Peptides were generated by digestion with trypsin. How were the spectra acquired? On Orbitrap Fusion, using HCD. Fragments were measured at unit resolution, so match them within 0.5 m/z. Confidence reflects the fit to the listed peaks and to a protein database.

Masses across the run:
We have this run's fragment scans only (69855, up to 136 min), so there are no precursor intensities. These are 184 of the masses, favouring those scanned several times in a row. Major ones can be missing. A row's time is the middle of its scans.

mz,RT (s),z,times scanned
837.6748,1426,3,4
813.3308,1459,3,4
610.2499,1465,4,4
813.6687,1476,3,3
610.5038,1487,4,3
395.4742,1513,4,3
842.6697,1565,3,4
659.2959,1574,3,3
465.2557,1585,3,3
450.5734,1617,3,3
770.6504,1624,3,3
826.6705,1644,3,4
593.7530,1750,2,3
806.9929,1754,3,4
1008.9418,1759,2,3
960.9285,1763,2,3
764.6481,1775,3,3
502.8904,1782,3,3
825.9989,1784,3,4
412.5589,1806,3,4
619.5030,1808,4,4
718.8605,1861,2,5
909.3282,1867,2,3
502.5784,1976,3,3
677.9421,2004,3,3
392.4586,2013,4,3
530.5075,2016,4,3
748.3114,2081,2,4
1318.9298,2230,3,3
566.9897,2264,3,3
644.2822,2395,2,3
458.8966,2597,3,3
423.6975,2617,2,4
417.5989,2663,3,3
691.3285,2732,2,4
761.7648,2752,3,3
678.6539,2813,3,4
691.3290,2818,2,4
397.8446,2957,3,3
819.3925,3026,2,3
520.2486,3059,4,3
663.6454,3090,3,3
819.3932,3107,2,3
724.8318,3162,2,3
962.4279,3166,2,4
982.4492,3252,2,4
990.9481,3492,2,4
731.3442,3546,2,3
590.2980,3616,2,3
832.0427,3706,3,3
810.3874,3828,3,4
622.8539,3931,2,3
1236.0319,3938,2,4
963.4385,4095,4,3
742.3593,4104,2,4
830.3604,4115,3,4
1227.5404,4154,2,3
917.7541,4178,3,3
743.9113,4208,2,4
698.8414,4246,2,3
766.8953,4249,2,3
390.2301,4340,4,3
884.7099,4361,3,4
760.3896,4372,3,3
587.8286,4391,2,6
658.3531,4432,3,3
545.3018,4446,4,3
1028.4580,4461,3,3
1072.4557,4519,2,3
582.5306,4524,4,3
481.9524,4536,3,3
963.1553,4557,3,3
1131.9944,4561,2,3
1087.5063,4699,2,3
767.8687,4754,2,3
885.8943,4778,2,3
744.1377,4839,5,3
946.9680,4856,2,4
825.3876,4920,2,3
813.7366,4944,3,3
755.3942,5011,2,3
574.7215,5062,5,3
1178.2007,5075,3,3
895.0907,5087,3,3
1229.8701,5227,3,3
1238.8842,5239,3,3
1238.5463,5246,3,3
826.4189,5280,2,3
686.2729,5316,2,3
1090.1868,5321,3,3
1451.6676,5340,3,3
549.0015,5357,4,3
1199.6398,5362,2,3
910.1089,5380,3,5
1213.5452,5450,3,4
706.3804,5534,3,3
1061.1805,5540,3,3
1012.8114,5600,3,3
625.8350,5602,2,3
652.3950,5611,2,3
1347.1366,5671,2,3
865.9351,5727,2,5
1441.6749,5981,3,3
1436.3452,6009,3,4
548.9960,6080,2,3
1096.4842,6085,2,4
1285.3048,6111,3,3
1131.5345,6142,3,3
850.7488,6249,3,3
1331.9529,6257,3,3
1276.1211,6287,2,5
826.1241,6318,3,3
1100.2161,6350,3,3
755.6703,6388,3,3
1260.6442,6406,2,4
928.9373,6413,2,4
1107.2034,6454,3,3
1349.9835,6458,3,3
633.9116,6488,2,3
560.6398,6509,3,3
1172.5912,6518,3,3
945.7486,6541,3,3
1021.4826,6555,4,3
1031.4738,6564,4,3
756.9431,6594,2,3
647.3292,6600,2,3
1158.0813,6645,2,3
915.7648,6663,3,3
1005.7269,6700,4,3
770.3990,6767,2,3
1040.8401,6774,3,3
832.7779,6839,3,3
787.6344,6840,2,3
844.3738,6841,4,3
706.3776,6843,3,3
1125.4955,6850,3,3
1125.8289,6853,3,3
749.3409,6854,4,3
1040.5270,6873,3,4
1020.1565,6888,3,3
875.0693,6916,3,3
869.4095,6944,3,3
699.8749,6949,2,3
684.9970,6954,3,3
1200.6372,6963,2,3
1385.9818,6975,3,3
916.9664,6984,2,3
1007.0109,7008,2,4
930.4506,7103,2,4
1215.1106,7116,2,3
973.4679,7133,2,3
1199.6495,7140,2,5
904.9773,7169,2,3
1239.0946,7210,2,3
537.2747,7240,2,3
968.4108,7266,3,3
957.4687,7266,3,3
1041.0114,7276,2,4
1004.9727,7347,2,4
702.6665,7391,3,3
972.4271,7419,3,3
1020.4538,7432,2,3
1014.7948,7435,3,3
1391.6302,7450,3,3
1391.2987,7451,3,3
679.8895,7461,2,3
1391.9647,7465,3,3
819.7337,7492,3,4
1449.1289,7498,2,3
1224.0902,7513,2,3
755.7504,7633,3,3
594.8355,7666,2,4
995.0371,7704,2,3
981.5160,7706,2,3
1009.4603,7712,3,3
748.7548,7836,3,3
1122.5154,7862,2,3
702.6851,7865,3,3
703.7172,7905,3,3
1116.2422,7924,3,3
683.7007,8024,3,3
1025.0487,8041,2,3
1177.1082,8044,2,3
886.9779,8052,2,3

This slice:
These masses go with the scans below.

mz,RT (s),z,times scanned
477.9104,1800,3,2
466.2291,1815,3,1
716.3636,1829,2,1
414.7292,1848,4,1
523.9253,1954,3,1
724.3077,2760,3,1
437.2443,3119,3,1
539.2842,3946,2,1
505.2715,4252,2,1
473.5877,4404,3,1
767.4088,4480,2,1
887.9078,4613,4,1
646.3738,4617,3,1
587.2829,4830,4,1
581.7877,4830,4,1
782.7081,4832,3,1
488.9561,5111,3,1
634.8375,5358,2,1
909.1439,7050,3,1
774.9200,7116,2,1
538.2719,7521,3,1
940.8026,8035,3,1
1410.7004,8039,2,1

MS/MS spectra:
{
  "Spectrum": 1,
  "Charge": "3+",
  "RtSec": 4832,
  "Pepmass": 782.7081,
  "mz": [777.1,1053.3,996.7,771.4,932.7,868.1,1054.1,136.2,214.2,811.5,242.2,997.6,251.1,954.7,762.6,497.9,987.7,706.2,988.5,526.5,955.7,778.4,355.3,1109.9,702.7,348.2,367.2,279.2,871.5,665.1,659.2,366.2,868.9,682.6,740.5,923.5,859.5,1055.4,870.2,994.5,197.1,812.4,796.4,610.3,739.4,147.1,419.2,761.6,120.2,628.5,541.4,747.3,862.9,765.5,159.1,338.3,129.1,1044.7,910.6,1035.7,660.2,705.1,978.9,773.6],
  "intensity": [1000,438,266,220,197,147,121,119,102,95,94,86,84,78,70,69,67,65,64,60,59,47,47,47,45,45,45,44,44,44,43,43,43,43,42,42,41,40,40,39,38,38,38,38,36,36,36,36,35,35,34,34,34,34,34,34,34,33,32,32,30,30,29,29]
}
Suggested sequence: QLLQELQESFGGPTGEHNSPR and a sodium ion in place of a proton (+21.982 Da), position not fixed by the fragments
Est. probability: 0.90
Lower-ranked matches: none found
Peak annotations: {"120.2": "imm F", "214.2": "a2", "242.2": "b2", "338.3": "b3-NH3", "355.3": "b3", "610.3": "y5", "628.5": "y12^2", "739.4": "y6", "747.3": "y14^2", "777.1": "p-H2O^3", "778.4": "y7-H2O", "796.4": "y7", "811.5": "y15^2", "868.1": "y16^2", "932.7": "y17^2", "996.7": "y18^2", "1053.3": "y19^2"}

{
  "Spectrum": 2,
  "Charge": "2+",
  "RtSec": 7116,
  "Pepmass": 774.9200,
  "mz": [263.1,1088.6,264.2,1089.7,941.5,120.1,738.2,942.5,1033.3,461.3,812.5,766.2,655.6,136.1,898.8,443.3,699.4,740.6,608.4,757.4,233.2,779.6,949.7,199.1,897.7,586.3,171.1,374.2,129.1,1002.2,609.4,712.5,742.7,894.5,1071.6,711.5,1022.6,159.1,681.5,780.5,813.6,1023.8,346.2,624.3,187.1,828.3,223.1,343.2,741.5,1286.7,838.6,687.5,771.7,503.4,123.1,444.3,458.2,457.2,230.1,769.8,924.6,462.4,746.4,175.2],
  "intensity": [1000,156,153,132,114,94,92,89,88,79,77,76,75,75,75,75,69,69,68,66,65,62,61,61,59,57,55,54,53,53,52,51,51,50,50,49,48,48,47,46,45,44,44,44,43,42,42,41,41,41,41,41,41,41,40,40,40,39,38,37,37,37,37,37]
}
Suggested sequence: TKLNELLEFPTPF
Est. probability: 0.99
Lower-ranked matches: none found
Peak annotations: {"120.1": "imm F", "230.1": "b2", "263.1": "y2", "343.2": "b3", "346.2": "y3-H2O", "443.3": "y4-H2O", "457.2": "b4", "461.3": "y4", "586.3": "b5", "608.4": "y5", "699.4": "b6", "812.5": "b7", "813.6": "b7 M+1", "924.6": "b8-NH3", "941.5": "b8", "1071.6": "b9-NH3", "1088.6": "b9", "1089.7": "b9 M+1", "1286.7": "b11"}

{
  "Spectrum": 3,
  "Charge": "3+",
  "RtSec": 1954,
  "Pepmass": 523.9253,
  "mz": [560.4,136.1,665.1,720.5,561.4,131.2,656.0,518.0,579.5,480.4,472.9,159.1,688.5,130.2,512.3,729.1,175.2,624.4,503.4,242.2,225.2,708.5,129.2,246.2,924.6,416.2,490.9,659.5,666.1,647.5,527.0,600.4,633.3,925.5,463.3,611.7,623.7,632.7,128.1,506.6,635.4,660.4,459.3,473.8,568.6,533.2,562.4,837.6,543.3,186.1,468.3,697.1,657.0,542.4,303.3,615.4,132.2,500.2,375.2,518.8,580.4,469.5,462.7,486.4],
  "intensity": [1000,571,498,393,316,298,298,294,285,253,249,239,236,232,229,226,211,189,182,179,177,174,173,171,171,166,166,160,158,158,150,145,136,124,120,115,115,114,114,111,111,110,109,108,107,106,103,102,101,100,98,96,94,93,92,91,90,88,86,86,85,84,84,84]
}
Suggested sequence: LQEM[+15.9949]QSEEYLKR
Est. probability: 0.99
Lower-ranked matches: none found
Peak annotations: {"136.1": "imm Y", "175.2": "y1", "225.2": "b2-NH3", "242.2": "b2", "303.3": "y2", "416.2": "y3", "500.2": "b4-H2O", "527.0": "y8^2", "579.5": "y4", "580.4": "y4 M+1", "600.4": "y9^2", "665.1": "y10^2", "708.5": "y5", "729.1": "y11^2", "837.6": "y6", "924.6": "y7", "925.5": "y7 M+1"}

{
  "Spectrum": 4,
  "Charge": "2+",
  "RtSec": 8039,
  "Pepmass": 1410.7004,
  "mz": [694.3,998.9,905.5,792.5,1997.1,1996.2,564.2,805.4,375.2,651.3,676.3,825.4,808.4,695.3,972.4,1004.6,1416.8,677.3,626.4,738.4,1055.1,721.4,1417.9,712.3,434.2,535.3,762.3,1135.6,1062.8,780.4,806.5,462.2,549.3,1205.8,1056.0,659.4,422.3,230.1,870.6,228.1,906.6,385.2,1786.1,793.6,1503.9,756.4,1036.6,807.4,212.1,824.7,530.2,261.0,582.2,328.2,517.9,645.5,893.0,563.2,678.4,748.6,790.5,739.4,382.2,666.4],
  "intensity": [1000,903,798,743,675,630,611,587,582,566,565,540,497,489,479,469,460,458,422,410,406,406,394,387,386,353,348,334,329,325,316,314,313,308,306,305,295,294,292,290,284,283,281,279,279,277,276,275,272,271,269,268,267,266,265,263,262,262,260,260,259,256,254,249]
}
Suggested sequence: MENSSYLPNPLASPALMVLASTAEASR
Est. probability: 0.99
Lower-ranked matches: none found
Peak annotations: {"261.0": "b2", "375.2": "b3", "462.2": "b4 or y4", "549.3": "b5", "694.3": "b6-H2O", "695.3": "b6-H2O M+1", "712.3": "b6", "721.4": "y7", "792.5": "y8", "793.6": "y8 M+1", "808.4": "b7-NH3", "825.4": "b7", "893.0": "y18^2", "905.5": "y9", "906.6": "y9 M+1", "998.9": "y20^2", "1004.6": "y10", "1036.6": "b9", "1055.1": "y21^2", "1135.6": "y11", "1416.8": "y14", "1417.9": "y14 M+1", "1503.9": "y15", "1996.2": "y20", "1997.1": "y20 M+1"}

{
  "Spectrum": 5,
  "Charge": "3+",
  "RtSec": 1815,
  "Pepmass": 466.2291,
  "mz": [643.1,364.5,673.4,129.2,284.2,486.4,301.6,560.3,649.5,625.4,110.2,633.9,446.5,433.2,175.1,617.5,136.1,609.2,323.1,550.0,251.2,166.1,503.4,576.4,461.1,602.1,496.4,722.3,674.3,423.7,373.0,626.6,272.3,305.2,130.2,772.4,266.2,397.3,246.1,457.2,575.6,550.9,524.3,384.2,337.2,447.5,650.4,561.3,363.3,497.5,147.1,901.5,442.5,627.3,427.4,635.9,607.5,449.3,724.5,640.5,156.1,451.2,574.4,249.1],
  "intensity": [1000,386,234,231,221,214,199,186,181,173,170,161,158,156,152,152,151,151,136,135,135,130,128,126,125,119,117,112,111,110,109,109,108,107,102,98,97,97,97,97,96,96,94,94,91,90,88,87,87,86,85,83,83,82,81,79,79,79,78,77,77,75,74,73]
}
Suggested sequence: VM[+15.9949]CHDAVEVLHK
Est. probability: 0.90
Lower-ranked matches: none found
Peak annotations: {"110.2": "imm H", "129.2": "y1-H2O", "147.1": "y1", "249.1": "y4^2", "266.2": "y2-H2O or y7^3", "284.2": "y2", "337.2": "b6^2", "397.3": "y3", "451.2": "b8^2", "496.4": "y4", "524.3": "y9^2", "574.4": "a5", "602.1": "b5", "607.5": "y5-H2O", "625.4": "y5", "640.5": "y11-H2O^2", "649.5": "y11^2", "673.4": "b6", "674.3": "b6 M+1", "724.5": "y6", "772.4": "b7", "901.5": "b8"}

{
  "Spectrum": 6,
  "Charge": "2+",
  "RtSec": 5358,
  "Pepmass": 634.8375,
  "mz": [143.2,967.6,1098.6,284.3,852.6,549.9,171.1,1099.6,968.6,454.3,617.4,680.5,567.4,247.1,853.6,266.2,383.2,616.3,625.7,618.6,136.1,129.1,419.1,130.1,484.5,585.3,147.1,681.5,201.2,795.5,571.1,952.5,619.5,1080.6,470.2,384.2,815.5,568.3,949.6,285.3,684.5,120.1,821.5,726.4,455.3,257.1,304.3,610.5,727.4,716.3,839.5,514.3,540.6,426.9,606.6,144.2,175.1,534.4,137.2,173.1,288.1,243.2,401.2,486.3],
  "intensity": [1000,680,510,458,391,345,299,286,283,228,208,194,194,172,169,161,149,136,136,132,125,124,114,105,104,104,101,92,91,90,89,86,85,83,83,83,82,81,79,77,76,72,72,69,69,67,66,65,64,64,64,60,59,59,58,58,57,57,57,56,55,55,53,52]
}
Suggested sequence: GIMDGDLLAVHK
Est. probability: 0.99
Lower-ranked matches: none found
Peak annotations: {"129.1": "y1-H2O", "143.2": "a2", "147.1": "y1", "171.1": "b2", "266.2": "y2-H2O", "284.3": "y2", "383.2": "y3", "426.9": "y8^2", "454.3": "y4", "455.3": "y4 M+1", "484.5": "y9^2", "549.9": "y10^2", "567.4": "y5", "568.3": "y5 M+1", "606.6": "y11^2", "625.7": "p-H2O^2", "680.5": "y6", "681.5": "y6 M+1", "684.5": "b7-H2O", "795.5": "y7", "815.5": "b8", "852.6": "y8", "853.6": "y8 M+1", "949.6": "y9-H2O", "967.6": "y9", "968.6": "y9 M+1", "1080.6": "y10-H2O", "1098.6": "y10", "1099.6": "y10 M+1"}

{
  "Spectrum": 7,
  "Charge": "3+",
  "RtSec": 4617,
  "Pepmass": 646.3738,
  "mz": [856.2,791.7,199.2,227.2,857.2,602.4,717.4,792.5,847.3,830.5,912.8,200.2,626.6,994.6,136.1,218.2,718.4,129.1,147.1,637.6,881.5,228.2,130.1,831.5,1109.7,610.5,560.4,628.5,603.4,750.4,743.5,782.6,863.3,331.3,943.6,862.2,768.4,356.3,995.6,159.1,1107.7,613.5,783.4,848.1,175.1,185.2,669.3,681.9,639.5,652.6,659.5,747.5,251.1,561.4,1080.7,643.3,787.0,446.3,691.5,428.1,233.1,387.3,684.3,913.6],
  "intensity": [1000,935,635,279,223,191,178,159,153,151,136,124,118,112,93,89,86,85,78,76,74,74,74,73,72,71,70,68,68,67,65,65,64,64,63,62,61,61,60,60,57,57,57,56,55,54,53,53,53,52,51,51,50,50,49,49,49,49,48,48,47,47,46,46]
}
Suggested sequence: LIEPTRGQVLIDGVDIAK
Est. probability: 0.99
Lower-ranked matches: none found
Peak annotations: {"129.1": "y1-H2O", "147.1": "y1", "199.2": "a2", "218.2": "y2", "227.2": "b2", "331.3": "y3", "356.3": "b3", "446.3": "y4", "602.4": "y6", "603.4": "y6 M+1", "717.4": "y7", "718.4": "y7 M+1", "750.4": "b7-NH3", "791.7": "y15^2", "830.5": "y8", "831.5": "y8 M+1", "847.3": "y16-H2O^2", "856.2": "y16^2", "912.8": "y17^2", "943.6": "y9", "994.6": "b9", "995.6": "b9 M+1", "1107.7": "b10"}

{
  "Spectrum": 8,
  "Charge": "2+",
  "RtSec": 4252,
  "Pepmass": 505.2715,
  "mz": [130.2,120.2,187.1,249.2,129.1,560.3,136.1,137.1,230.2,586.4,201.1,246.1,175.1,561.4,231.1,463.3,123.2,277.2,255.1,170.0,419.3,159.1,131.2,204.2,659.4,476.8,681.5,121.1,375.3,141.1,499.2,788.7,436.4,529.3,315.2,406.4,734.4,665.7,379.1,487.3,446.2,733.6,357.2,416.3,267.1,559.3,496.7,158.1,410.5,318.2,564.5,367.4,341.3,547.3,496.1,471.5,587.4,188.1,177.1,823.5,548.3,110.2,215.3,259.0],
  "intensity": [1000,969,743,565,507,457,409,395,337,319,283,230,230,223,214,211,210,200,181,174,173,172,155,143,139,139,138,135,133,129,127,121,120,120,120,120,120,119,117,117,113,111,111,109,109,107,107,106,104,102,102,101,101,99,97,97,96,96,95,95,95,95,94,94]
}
Suggested sequence: EFFGLTKPA
Est. probability: 0.99
Lower-ranked matches: none found
Peak annotations: {"120.2": "imm F", "187.1": "y2", "249.2": "a2", "259.0": "b2-H2O", "277.2": "b2", "315.2": "y3", "367.4": "y7^2", "416.3": "y4", "463.3": "b4-H2O", "529.3": "y5", "586.4": "y6", "587.4": "y6 M+1", "733.6": "y7", "823.5": "b7"}

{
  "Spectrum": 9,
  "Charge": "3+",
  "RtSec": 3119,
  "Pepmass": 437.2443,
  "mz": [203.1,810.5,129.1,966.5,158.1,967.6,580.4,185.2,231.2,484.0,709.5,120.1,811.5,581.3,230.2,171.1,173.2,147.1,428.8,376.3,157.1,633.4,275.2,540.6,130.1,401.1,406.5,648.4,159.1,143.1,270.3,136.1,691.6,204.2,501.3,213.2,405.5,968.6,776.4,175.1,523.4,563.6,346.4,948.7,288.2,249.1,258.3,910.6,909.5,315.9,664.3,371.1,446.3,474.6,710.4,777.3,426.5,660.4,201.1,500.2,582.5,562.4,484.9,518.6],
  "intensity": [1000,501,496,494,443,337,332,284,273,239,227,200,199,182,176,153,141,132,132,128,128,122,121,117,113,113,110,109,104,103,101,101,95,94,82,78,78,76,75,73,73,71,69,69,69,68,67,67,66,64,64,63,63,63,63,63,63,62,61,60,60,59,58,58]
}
Suggested sequence: MVIGVTEGFTKK
Est. probability: 0.99
Lower-ranked matches: none found
Peak annotations: {"120.1": "imm F", "129.1": "y1-H2O", "147.1": "y1", "203.1": "a2", "213.2": "b2-H2O", "231.2": "b2", "275.2": "y2", "376.3": "y3", "446.3": "y8-H2O^2", "484.0": "y9^2", "500.2": "b5", "523.4": "y4", "540.6": "y10^2", "562.4": "y5-H2O", "580.4": "y5", "709.5": "y6", "710.4": "y6 M+1", "810.5": "y7", "811.5": "y7 M+1", "909.5": "y8", "966.5": "y9", "967.6": "y9 M+1"}

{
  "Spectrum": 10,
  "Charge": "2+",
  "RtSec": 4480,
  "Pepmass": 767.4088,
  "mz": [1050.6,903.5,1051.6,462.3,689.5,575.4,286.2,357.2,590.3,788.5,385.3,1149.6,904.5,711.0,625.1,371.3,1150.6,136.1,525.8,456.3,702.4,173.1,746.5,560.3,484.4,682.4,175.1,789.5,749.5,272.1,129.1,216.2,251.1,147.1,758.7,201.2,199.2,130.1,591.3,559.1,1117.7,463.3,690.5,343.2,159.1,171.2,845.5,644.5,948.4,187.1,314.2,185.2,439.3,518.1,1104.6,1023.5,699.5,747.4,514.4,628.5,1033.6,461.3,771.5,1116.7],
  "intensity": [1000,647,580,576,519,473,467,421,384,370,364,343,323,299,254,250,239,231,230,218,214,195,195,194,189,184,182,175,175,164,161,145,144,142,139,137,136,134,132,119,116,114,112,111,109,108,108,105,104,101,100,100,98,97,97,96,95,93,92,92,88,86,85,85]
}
Suggested sequence: IGDVVFDVVKPCSR
Est. probability: 0.90
Lower-ranked matches: none found
Peak annotations: {"171.2": "b2", "175.1": "y1", "286.2": "b3", "357.2": "a4", "385.3": "b4", "456.3": "a5", "462.3": "y4", "463.3": "y4 M+1", "484.4": "b5", "525.8": "y9^2", "575.4": "y10^2", "590.3": "y5", "591.3": "y5 M+1", "625.1": "y11^2", "682.4": "y12^2", "689.5": "y6", "690.5": "y6 M+1", "711.0": "y13^2", "746.5": "b7", "747.4": "b7 M+1", "758.7": "p-H2O^2", "771.5": "y7-NH3", "788.5": "y7", "789.5": "y7 M+1", "845.5": "b8", "903.5": "y8", "904.5": "y8 M+1", "1033.6": "y9-NH3", "1050.6": "y9", "1051.6": "y9 M+1", "1149.6": "y10", "1150.6": "y10 M+1"}

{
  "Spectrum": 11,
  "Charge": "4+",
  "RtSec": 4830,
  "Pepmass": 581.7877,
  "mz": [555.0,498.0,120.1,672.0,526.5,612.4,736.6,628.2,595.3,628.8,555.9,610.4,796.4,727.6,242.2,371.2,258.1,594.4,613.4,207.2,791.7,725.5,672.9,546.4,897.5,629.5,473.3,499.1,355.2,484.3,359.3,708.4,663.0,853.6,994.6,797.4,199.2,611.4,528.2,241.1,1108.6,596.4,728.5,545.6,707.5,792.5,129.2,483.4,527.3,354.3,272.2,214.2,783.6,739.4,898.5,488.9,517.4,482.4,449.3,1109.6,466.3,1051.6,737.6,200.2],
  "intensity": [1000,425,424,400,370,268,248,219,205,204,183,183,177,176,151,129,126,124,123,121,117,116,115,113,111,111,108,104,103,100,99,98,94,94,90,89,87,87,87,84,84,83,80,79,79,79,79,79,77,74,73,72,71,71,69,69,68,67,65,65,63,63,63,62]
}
Relative to scan 1, the neutral mass is about 21.98 Da lighter. Shared peaks include scan 1's b2, b3, y5, y6 and y7. Moved by the same mass, divided by the ion's charge: scan 1's y14^2 to 736.6.
Suggested sequence: QLLQELQESFGGPTGEHNSPR
Est. probability: 0.99
Lower-ranked matches: none found
Peak annotations: {"120.1": "imm F", "214.2": "a2", "242.2": "b2", "272.2": "y2", "355.2": "b3", "359.3": "y3", "449.3": "y8^2", "466.3": "b4-NH3", "473.3": "y4", "483.4": "b4", "498.0": "y9^2", "517.4": "y10-H2O^2", "526.5": "y10^2", "555.0": "y11^2", "594.4": "b5-H2O", "595.3": "b5-NH3", "596.4": "b5-NH3 M+1", "610.4": "y5", "611.4": "y5 M+1", "612.4": "b5", "613.4": "b5 M+1", "663.0": "y13-H2O^2", "672.0": "y13^2", "707.5": "b6-H2O", "708.4": "b6-NH3", "725.5": "b6", "727.6": "y14-H2O^2", "736.6": "y14^2", "739.4": "y6", "796.4": "y7", "797.4": "y7 M+1", "853.6": "b7", "897.5": "y8", "898.5": "y8 M+1", "994.6": "y9", "1108.6": "y11", "1109.6": "y11 M+1"}

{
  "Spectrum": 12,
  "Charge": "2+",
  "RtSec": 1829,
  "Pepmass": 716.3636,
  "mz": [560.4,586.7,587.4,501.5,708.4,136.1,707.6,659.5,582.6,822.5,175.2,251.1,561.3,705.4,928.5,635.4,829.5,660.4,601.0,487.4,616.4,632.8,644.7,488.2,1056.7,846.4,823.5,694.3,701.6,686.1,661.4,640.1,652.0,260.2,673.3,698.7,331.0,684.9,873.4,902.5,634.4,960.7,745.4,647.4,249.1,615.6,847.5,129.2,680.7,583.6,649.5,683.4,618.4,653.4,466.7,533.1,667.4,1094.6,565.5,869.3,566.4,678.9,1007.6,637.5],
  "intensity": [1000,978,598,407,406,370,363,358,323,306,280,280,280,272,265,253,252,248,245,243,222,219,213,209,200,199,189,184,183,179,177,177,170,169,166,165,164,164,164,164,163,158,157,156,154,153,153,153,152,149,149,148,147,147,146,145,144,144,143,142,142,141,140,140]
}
Suggested sequence: SGDVQVTEDAVRR
Est. probability: 0.99
Lower-ranked matches: none found
Peak annotations: {"175.2": "y1", "260.2": "b3", "487.4": "b5", "501.5": "y4", "586.7": "y10^2 or b6", "616.4": "y5", "644.7": "y11^2", "707.6": "p-H2O^2", "745.4": "y6", "829.5": "y7-NH3", "846.4": "y7", "1056.7": "y9-NH3"}

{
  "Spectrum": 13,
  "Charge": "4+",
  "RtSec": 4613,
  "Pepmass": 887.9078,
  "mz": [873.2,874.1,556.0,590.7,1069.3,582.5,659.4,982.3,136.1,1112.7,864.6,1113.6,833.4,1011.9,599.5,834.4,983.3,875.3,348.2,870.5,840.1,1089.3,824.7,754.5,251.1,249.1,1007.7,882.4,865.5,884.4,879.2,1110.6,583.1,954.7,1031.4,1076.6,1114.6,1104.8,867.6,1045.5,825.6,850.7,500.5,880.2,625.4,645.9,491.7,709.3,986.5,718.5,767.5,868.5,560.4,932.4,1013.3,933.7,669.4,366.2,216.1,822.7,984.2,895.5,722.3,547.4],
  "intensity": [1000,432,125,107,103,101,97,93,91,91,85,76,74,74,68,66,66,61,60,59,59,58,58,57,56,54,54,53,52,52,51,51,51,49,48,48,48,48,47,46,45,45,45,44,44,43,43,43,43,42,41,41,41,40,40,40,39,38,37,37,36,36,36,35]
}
Suggested sequence: LFNHLENNQSQSN[+0.9840]GGYPPYNVELVDENHYR
Est. probability: 0.45
Lower-ranked matches: LFNHLENNQSQSNGGYPPYN[+0.9840]VELVDENHYR (0.45)
Positional isomers that this scan does not fully resolve.
Peak annotations (best match): {"136.1": "imm Y", "556.0": "b9^2", "625.4": "b5", "718.5": "y5", "754.5": "b6", "833.4": "y6", "873.2": "y14^2", "932.4": "y7", "982.3": "b8", "1045.5": "y8", "1069.3": "y18^2", "1110.6": "b9", "1112.7": "y19^2"}

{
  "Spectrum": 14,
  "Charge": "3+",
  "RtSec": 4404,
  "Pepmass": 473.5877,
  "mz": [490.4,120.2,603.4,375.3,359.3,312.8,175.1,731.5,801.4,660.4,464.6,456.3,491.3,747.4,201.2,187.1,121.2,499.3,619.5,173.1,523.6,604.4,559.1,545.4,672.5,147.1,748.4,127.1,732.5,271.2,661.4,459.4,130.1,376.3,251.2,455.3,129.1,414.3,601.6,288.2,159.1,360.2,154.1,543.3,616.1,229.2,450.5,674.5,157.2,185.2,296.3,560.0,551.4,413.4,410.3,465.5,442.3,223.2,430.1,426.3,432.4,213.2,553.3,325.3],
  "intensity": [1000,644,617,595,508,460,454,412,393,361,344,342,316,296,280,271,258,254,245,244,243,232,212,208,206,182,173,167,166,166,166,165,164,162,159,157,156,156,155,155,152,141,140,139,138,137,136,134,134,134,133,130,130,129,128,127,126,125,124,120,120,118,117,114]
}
Suggested sequence: VTLSGTEGALDSLR
Est. probability: 0.99
Lower-ranked matches: none found
Peak annotations: {"157.2": "y1-H2O", "173.1": "a2", "175.1": "y1", "201.2": "b2", "271.2": "y2-NH3", "288.2": "y2", "375.3": "y3", "376.3": "y3 M+1", "456.3": "b10-H2O^2", "490.4": "y4", "491.3": "y4 M+1", "553.3": "y11^2", "603.4": "y5", "604.4": "y5 M+1", "660.4": "y13^2", "674.5": "y6", "731.5": "y7", "732.5": "y7 M+1"}

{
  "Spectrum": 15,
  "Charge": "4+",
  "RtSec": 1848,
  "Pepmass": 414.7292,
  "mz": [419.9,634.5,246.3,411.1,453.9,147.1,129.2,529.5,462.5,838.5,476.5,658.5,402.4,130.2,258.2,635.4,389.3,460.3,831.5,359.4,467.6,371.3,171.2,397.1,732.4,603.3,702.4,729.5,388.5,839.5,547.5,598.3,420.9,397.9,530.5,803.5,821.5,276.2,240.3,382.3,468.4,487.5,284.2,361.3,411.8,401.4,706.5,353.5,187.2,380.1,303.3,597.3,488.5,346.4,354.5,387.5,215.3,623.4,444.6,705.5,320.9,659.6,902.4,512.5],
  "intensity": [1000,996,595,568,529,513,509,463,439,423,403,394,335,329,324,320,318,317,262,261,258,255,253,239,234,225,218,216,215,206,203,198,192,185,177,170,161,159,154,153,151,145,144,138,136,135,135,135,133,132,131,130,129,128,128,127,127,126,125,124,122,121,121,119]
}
Suggested sequence: LKHEDTNLASSTIVK
Est. probability: 0.99
Lower-ranked matches: none found
Peak annotations: {"129.2": "y1-H2O", "147.1": "y1", "246.3": "y2", "353.5": "y7^2", "359.4": "y3", "361.3": "b3-H2O", "419.9": "b7^2", "460.3": "y4", "476.5": "b8^2", "547.5": "y5", "623.4": "b5", "634.5": "y6", "635.4": "y6 M+1", "705.5": "y7", "838.5": "b7", "839.5": "b7 M+1"}

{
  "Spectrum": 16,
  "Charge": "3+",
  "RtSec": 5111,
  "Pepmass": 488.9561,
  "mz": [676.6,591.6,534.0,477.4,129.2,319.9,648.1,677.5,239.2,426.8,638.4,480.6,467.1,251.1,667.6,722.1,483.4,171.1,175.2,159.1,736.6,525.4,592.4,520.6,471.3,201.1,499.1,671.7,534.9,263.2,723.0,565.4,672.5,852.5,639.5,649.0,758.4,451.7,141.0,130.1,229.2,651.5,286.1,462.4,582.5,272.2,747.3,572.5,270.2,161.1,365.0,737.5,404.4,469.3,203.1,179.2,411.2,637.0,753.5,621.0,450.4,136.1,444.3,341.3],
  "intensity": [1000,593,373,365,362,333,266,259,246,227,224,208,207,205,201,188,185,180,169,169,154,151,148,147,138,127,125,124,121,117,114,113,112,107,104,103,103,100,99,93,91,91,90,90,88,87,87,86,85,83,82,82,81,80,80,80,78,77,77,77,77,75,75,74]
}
Suggested sequence: IGLDLTVDIPRPR
Est. probability: 0.99
Lower-ranked matches: none found
Peak annotations: {"171.1": "b2", "175.2": "y1", "272.2": "y2", "319.9": "y5^2", "411.2": "y3-NH3", "426.8": "y7^2", "477.4": "y8^2", "525.4": "y4", "534.0": "y9^2", "591.6": "y10^2", "637.0": "b12-H2O^2", "638.4": "y5", "639.5": "y5 M+1", "648.1": "y11^2", "676.6": "y12^2", "753.5": "y6", "852.5": "y7"}

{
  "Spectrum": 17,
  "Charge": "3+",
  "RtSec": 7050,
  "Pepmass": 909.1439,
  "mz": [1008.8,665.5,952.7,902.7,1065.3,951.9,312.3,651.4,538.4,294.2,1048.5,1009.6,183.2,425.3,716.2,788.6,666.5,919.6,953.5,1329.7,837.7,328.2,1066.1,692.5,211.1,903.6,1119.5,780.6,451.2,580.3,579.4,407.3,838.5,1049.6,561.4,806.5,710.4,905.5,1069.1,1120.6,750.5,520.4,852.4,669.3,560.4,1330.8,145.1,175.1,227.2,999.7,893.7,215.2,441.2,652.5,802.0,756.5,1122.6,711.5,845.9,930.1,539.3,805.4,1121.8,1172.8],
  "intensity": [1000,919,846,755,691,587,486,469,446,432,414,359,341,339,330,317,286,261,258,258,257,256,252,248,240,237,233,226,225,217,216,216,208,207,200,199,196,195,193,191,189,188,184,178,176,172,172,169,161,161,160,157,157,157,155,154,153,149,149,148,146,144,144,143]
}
Suggested sequence: TAPLTLLIVEDETPLAEMHAEYIR
Est. probability: 0.99
Lower-ranked matches: none found
Peak annotations: {"175.1": "y1", "451.2": "y3", "560.4": "y9^2", "579.4": "b6-H2O", "580.3": "y4", "651.4": "y5", "652.5": "y5 M+1", "665.5": "y11^2", "692.5": "b7-H2O", "710.4": "b7", "716.2": "y12^2", "780.6": "y13^2", "788.6": "y6", "893.7": "y15-H2O^2", "902.7": "y15^2", "919.6": "y7", "951.9": "y16^2", "999.7": "y17-H2O^2", "1008.8": "y17^2", "1048.5": "y8", "1049.6": "y8 M+1", "1065.3": "y18^2", "1119.5": "y9", "1120.6": "y9 M+1", "1329.7": "y11", "1330.8": "y11 M+1"}

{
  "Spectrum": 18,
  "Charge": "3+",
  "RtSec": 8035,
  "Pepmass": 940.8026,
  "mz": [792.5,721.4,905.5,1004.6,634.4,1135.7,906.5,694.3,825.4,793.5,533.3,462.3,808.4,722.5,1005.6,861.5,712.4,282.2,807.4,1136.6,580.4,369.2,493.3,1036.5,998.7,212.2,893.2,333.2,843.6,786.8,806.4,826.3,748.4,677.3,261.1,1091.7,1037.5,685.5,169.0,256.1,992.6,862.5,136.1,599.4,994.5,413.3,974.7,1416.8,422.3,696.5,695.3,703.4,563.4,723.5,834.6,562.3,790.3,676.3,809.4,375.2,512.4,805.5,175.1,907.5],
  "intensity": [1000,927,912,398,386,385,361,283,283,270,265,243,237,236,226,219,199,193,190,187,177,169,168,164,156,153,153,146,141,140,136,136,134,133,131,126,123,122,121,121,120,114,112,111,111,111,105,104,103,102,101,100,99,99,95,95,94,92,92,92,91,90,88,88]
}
The same neutral mass as scan 4, at another charge and at about the same time. The peaks in common include that scan's y7, y8, y9, y10, y11, y14, y18^2 and y20^2.
Suggested sequence: MENSSYLPNPLASPALMVLASTAEASR
Est. probability: 0.99
Lower-ranked matches: none found
Peak annotations: {"136.1": "imm Y", "175.1": "y1", "261.1": "b2", "333.2": "y3", "375.2": "b3", "462.3": "y4", "533.3": "y5", "634.4": "y6", "694.3": "b6-H2O", "712.4": "b6", "721.4": "y7", "722.5": "y7 M+1", "792.5": "y8", "793.5": "y8 M+1", "807.4": "b7-H2O", "808.4": "b7-NH3", "809.4": "b7-NH3 M+1", "825.4": "b7", "826.3": "b7 M+1", "834.6": "b16-H2O^2", "843.6": "b16^2", "893.2": "y18^2", "905.5": "y9", "906.5": "y9 M+1", "998.7": "y20^2", "1004.6": "y10", "1005.6": "y10 M+1", "1036.5": "b9", "1037.5": "b9 M+1", "1135.7": "y11", "1416.8": "y14"}

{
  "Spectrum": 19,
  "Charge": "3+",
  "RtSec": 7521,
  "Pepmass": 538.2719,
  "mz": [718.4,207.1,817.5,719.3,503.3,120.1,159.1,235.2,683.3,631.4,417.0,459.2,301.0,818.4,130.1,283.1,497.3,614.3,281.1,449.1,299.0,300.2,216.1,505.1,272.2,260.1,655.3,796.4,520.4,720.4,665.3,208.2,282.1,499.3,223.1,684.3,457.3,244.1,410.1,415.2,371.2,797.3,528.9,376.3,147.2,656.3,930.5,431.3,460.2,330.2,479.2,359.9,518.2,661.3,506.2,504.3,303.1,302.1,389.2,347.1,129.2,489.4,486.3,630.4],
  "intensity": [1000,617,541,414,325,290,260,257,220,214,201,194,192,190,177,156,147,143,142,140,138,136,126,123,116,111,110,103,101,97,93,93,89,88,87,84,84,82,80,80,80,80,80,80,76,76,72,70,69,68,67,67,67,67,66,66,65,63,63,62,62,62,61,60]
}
Suggested sequence: SFFDWLVSQNELK
Est. probability: 0.99
Lower-ranked matches: none found
Peak annotations: {"120.1": "imm F", "129.2": "y1-H2O", "130.1": "y1-NH3", "147.2": "y1", "159.1": "imm W", "207.1": "a2", "235.2": "b2", "260.1": "y2", "359.9": "y6^2", "389.2": "y3", "479.2": "b4-H2O", "486.3": "y4-NH3", "497.3": "b4", "503.3": "y4", "504.3": "y4 M+1", "614.3": "y5-NH3", "631.4": "y5", "655.3": "a5", "665.3": "b5-H2O", "683.3": "b5", "684.3": "b5 M+1", "718.4": "y6", "719.3": "y6 M+1", "796.4": "b6", "817.5": "y7", "818.4": "y7 M+1", "930.5": "y8"}

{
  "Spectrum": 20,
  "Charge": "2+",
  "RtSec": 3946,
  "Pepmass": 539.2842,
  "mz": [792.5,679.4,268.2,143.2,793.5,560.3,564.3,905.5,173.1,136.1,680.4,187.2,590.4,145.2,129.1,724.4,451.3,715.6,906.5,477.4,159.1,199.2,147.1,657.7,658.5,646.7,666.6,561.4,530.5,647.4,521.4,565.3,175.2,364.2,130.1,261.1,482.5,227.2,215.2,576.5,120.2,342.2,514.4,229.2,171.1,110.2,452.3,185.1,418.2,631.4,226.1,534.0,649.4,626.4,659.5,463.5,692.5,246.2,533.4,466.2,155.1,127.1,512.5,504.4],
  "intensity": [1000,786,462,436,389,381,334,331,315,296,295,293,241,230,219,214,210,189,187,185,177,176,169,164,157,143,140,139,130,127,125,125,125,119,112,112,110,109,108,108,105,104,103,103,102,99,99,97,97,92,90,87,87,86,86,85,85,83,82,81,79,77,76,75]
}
Suggested sequence: ATILDLSCNK
Est. probability: 0.90
Lower-ranked matches: none found
Peak annotations: {"129.1": "y1-H2O", "145.2": "a2", "147.1": "y1", "155.1": "b2-H2O", "173.1": "b2", "261.1": "y2", "268.2": "b3-H2O", "364.2": "y3", "451.3": "y4", "514.4": "b5", "530.5": "p-H2O^2", "564.3": "y5", "565.3": "y5 M+1", "679.4": "y6", "680.4": "y6 M+1", "792.5": "y7", "793.5": "y7 M+1", "905.5": "y8", "906.5": "y8 M+1"}

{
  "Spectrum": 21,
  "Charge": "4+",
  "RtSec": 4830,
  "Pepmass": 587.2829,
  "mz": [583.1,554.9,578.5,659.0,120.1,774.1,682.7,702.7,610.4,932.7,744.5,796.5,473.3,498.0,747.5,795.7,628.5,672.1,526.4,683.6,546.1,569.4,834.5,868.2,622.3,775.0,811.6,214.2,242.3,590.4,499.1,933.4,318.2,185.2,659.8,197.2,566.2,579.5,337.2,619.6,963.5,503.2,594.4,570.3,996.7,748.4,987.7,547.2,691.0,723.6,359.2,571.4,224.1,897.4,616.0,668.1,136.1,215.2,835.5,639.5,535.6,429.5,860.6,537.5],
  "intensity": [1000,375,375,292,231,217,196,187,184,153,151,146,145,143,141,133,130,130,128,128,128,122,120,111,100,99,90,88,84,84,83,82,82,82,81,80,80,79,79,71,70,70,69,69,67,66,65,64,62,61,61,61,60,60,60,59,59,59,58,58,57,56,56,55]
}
Same neutral mass as scan 1, at another charge and at about the same time. The peaks in common include that scan's y5, y7, y12^2, y14^2, y15^2, y16^2, y17^2 and y18^2.
Suggested sequence: QLLQELQESFGGPTGEHNSPR, carrying a sodium ion in place of a proton (+21.982 Da) at an undetermined site
Est. probability: 0.90
Lower-ranked matches: none found
Peak annotations: {"120.1": "imm F", "214.2": "a2", "224.1": "b2-H2O", "242.3": "b2", "359.2": "y3", "473.3": "y4", "498.0": "y9^2", "526.4": "y10^2", "554.9": "y11^2", "583.1": "p-H2O^4", "594.4": "b5-H2O", "610.4": "y5", "622.3": "y17^3", "628.5": "y12^2", "639.5": "b11-H2O^2", "672.1": "y13^2", "702.7": "y19^3", "747.5": "y14^2", "795.7": "b15-H2O^2", "796.5": "y7", "811.6": "y15^2", "868.2": "y16^2", "897.4": "y8", "932.7": "y17^2", "996.7": "y18^2"}

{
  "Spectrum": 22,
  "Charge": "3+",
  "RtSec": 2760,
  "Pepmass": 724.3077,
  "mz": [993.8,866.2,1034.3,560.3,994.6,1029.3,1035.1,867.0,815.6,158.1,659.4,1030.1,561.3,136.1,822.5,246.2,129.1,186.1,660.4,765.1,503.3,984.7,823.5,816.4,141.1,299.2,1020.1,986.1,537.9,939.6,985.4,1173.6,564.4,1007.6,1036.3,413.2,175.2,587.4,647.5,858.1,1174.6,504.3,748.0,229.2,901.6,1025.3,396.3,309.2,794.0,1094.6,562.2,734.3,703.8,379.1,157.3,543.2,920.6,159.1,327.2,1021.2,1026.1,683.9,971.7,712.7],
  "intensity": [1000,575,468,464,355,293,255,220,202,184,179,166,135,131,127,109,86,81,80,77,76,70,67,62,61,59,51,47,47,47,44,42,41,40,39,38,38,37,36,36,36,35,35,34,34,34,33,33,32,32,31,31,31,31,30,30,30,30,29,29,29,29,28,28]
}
Suggested sequence: unidentified

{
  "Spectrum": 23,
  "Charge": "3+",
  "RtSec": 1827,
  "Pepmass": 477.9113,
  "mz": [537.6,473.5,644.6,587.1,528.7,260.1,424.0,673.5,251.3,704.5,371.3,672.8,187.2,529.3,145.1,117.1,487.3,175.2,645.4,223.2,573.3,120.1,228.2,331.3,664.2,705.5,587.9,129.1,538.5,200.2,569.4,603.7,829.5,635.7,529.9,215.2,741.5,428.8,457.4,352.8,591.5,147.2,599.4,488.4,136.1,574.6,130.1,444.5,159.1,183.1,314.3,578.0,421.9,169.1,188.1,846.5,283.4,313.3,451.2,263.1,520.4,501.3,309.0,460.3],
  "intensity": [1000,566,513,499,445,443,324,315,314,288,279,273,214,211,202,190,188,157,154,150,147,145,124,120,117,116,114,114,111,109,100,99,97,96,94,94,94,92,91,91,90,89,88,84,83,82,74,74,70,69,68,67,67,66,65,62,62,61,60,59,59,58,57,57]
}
Same neutral mass as scan 12, at another charge and at about the same time. The peaks in common include that scan's b3, b5, y1, y4, y7 and y11^2.
Suggested sequence: SGDVQVTEDAVRR
Est. probability: 0.99
Lower-ranked matches: none found
Peak annotations: {"117.1": "a2", "145.1": "b2", "175.2": "y1", "251.3": "y4^2", "260.1": "b3", "309.0": "y5^2", "313.3": "y2-H2O", "314.3": "y2-NH3", "331.3": "y2", "424.0": "y7^2", "457.4": "b9-H2O^2", "473.5": "y8^2", "487.3": "b5", "488.4": "b5 M+1", "501.3": "y4", "537.6": "y9^2", "578.0": "y10-H2O^2", "587.1": "y10^2", "599.4": "y5-NH3", "644.6": "y11^2", "672.8": "y12^2", "829.5": "y7-NH3", "846.5": "y7"}

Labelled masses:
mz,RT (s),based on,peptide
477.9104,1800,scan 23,SGDVQVTEDAVRR
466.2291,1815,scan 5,VM[+15.9949]CHDAVEVLHK
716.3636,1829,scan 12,SGDVQVTEDAVRR
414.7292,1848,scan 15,LKHEDTNLASSTIVK
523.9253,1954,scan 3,LQEM[+15.9949]QSEEYLKR
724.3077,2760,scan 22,unlabelled
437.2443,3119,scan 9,MVIGVTEGFTKK
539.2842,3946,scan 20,ATILDLSCNK
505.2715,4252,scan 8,EFFGLTKPA
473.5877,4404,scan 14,VTLSGTEGALDSLR
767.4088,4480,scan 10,IGDVVFDVVKPCSR
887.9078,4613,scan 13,LFNHLENNQSQSN[+0.9840]GGYPPYNVELVDENHYR (site uncertain)
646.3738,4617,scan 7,LIEPTRGQVLIDGVDIAK
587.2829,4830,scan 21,"QLLQELQESFGGPTGEHNSPR plus a sodium ion in place of a proton (+21.982 Da), site not determined"
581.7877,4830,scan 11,QLLQELQESFGGPTGEHNSPR
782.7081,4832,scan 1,"QLLQELQESFGGPTGEHNSPR plus a sodium ion in place of a proton (+21.982 Da), site not determined"
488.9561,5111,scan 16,IGLDLTVDIPRPR
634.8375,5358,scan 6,GIMDGDLLAVHK
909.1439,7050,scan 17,TAPLTLLIVEDETPLAEMHAEYIR
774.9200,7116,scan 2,TKLNELLEFPTPF
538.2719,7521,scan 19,SFFDWLVSQNELK
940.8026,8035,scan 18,MENSSYLPNPLASPALMVLASTAEASR
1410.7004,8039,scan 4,MENSSYLPNPLASPALMVLASTAEASR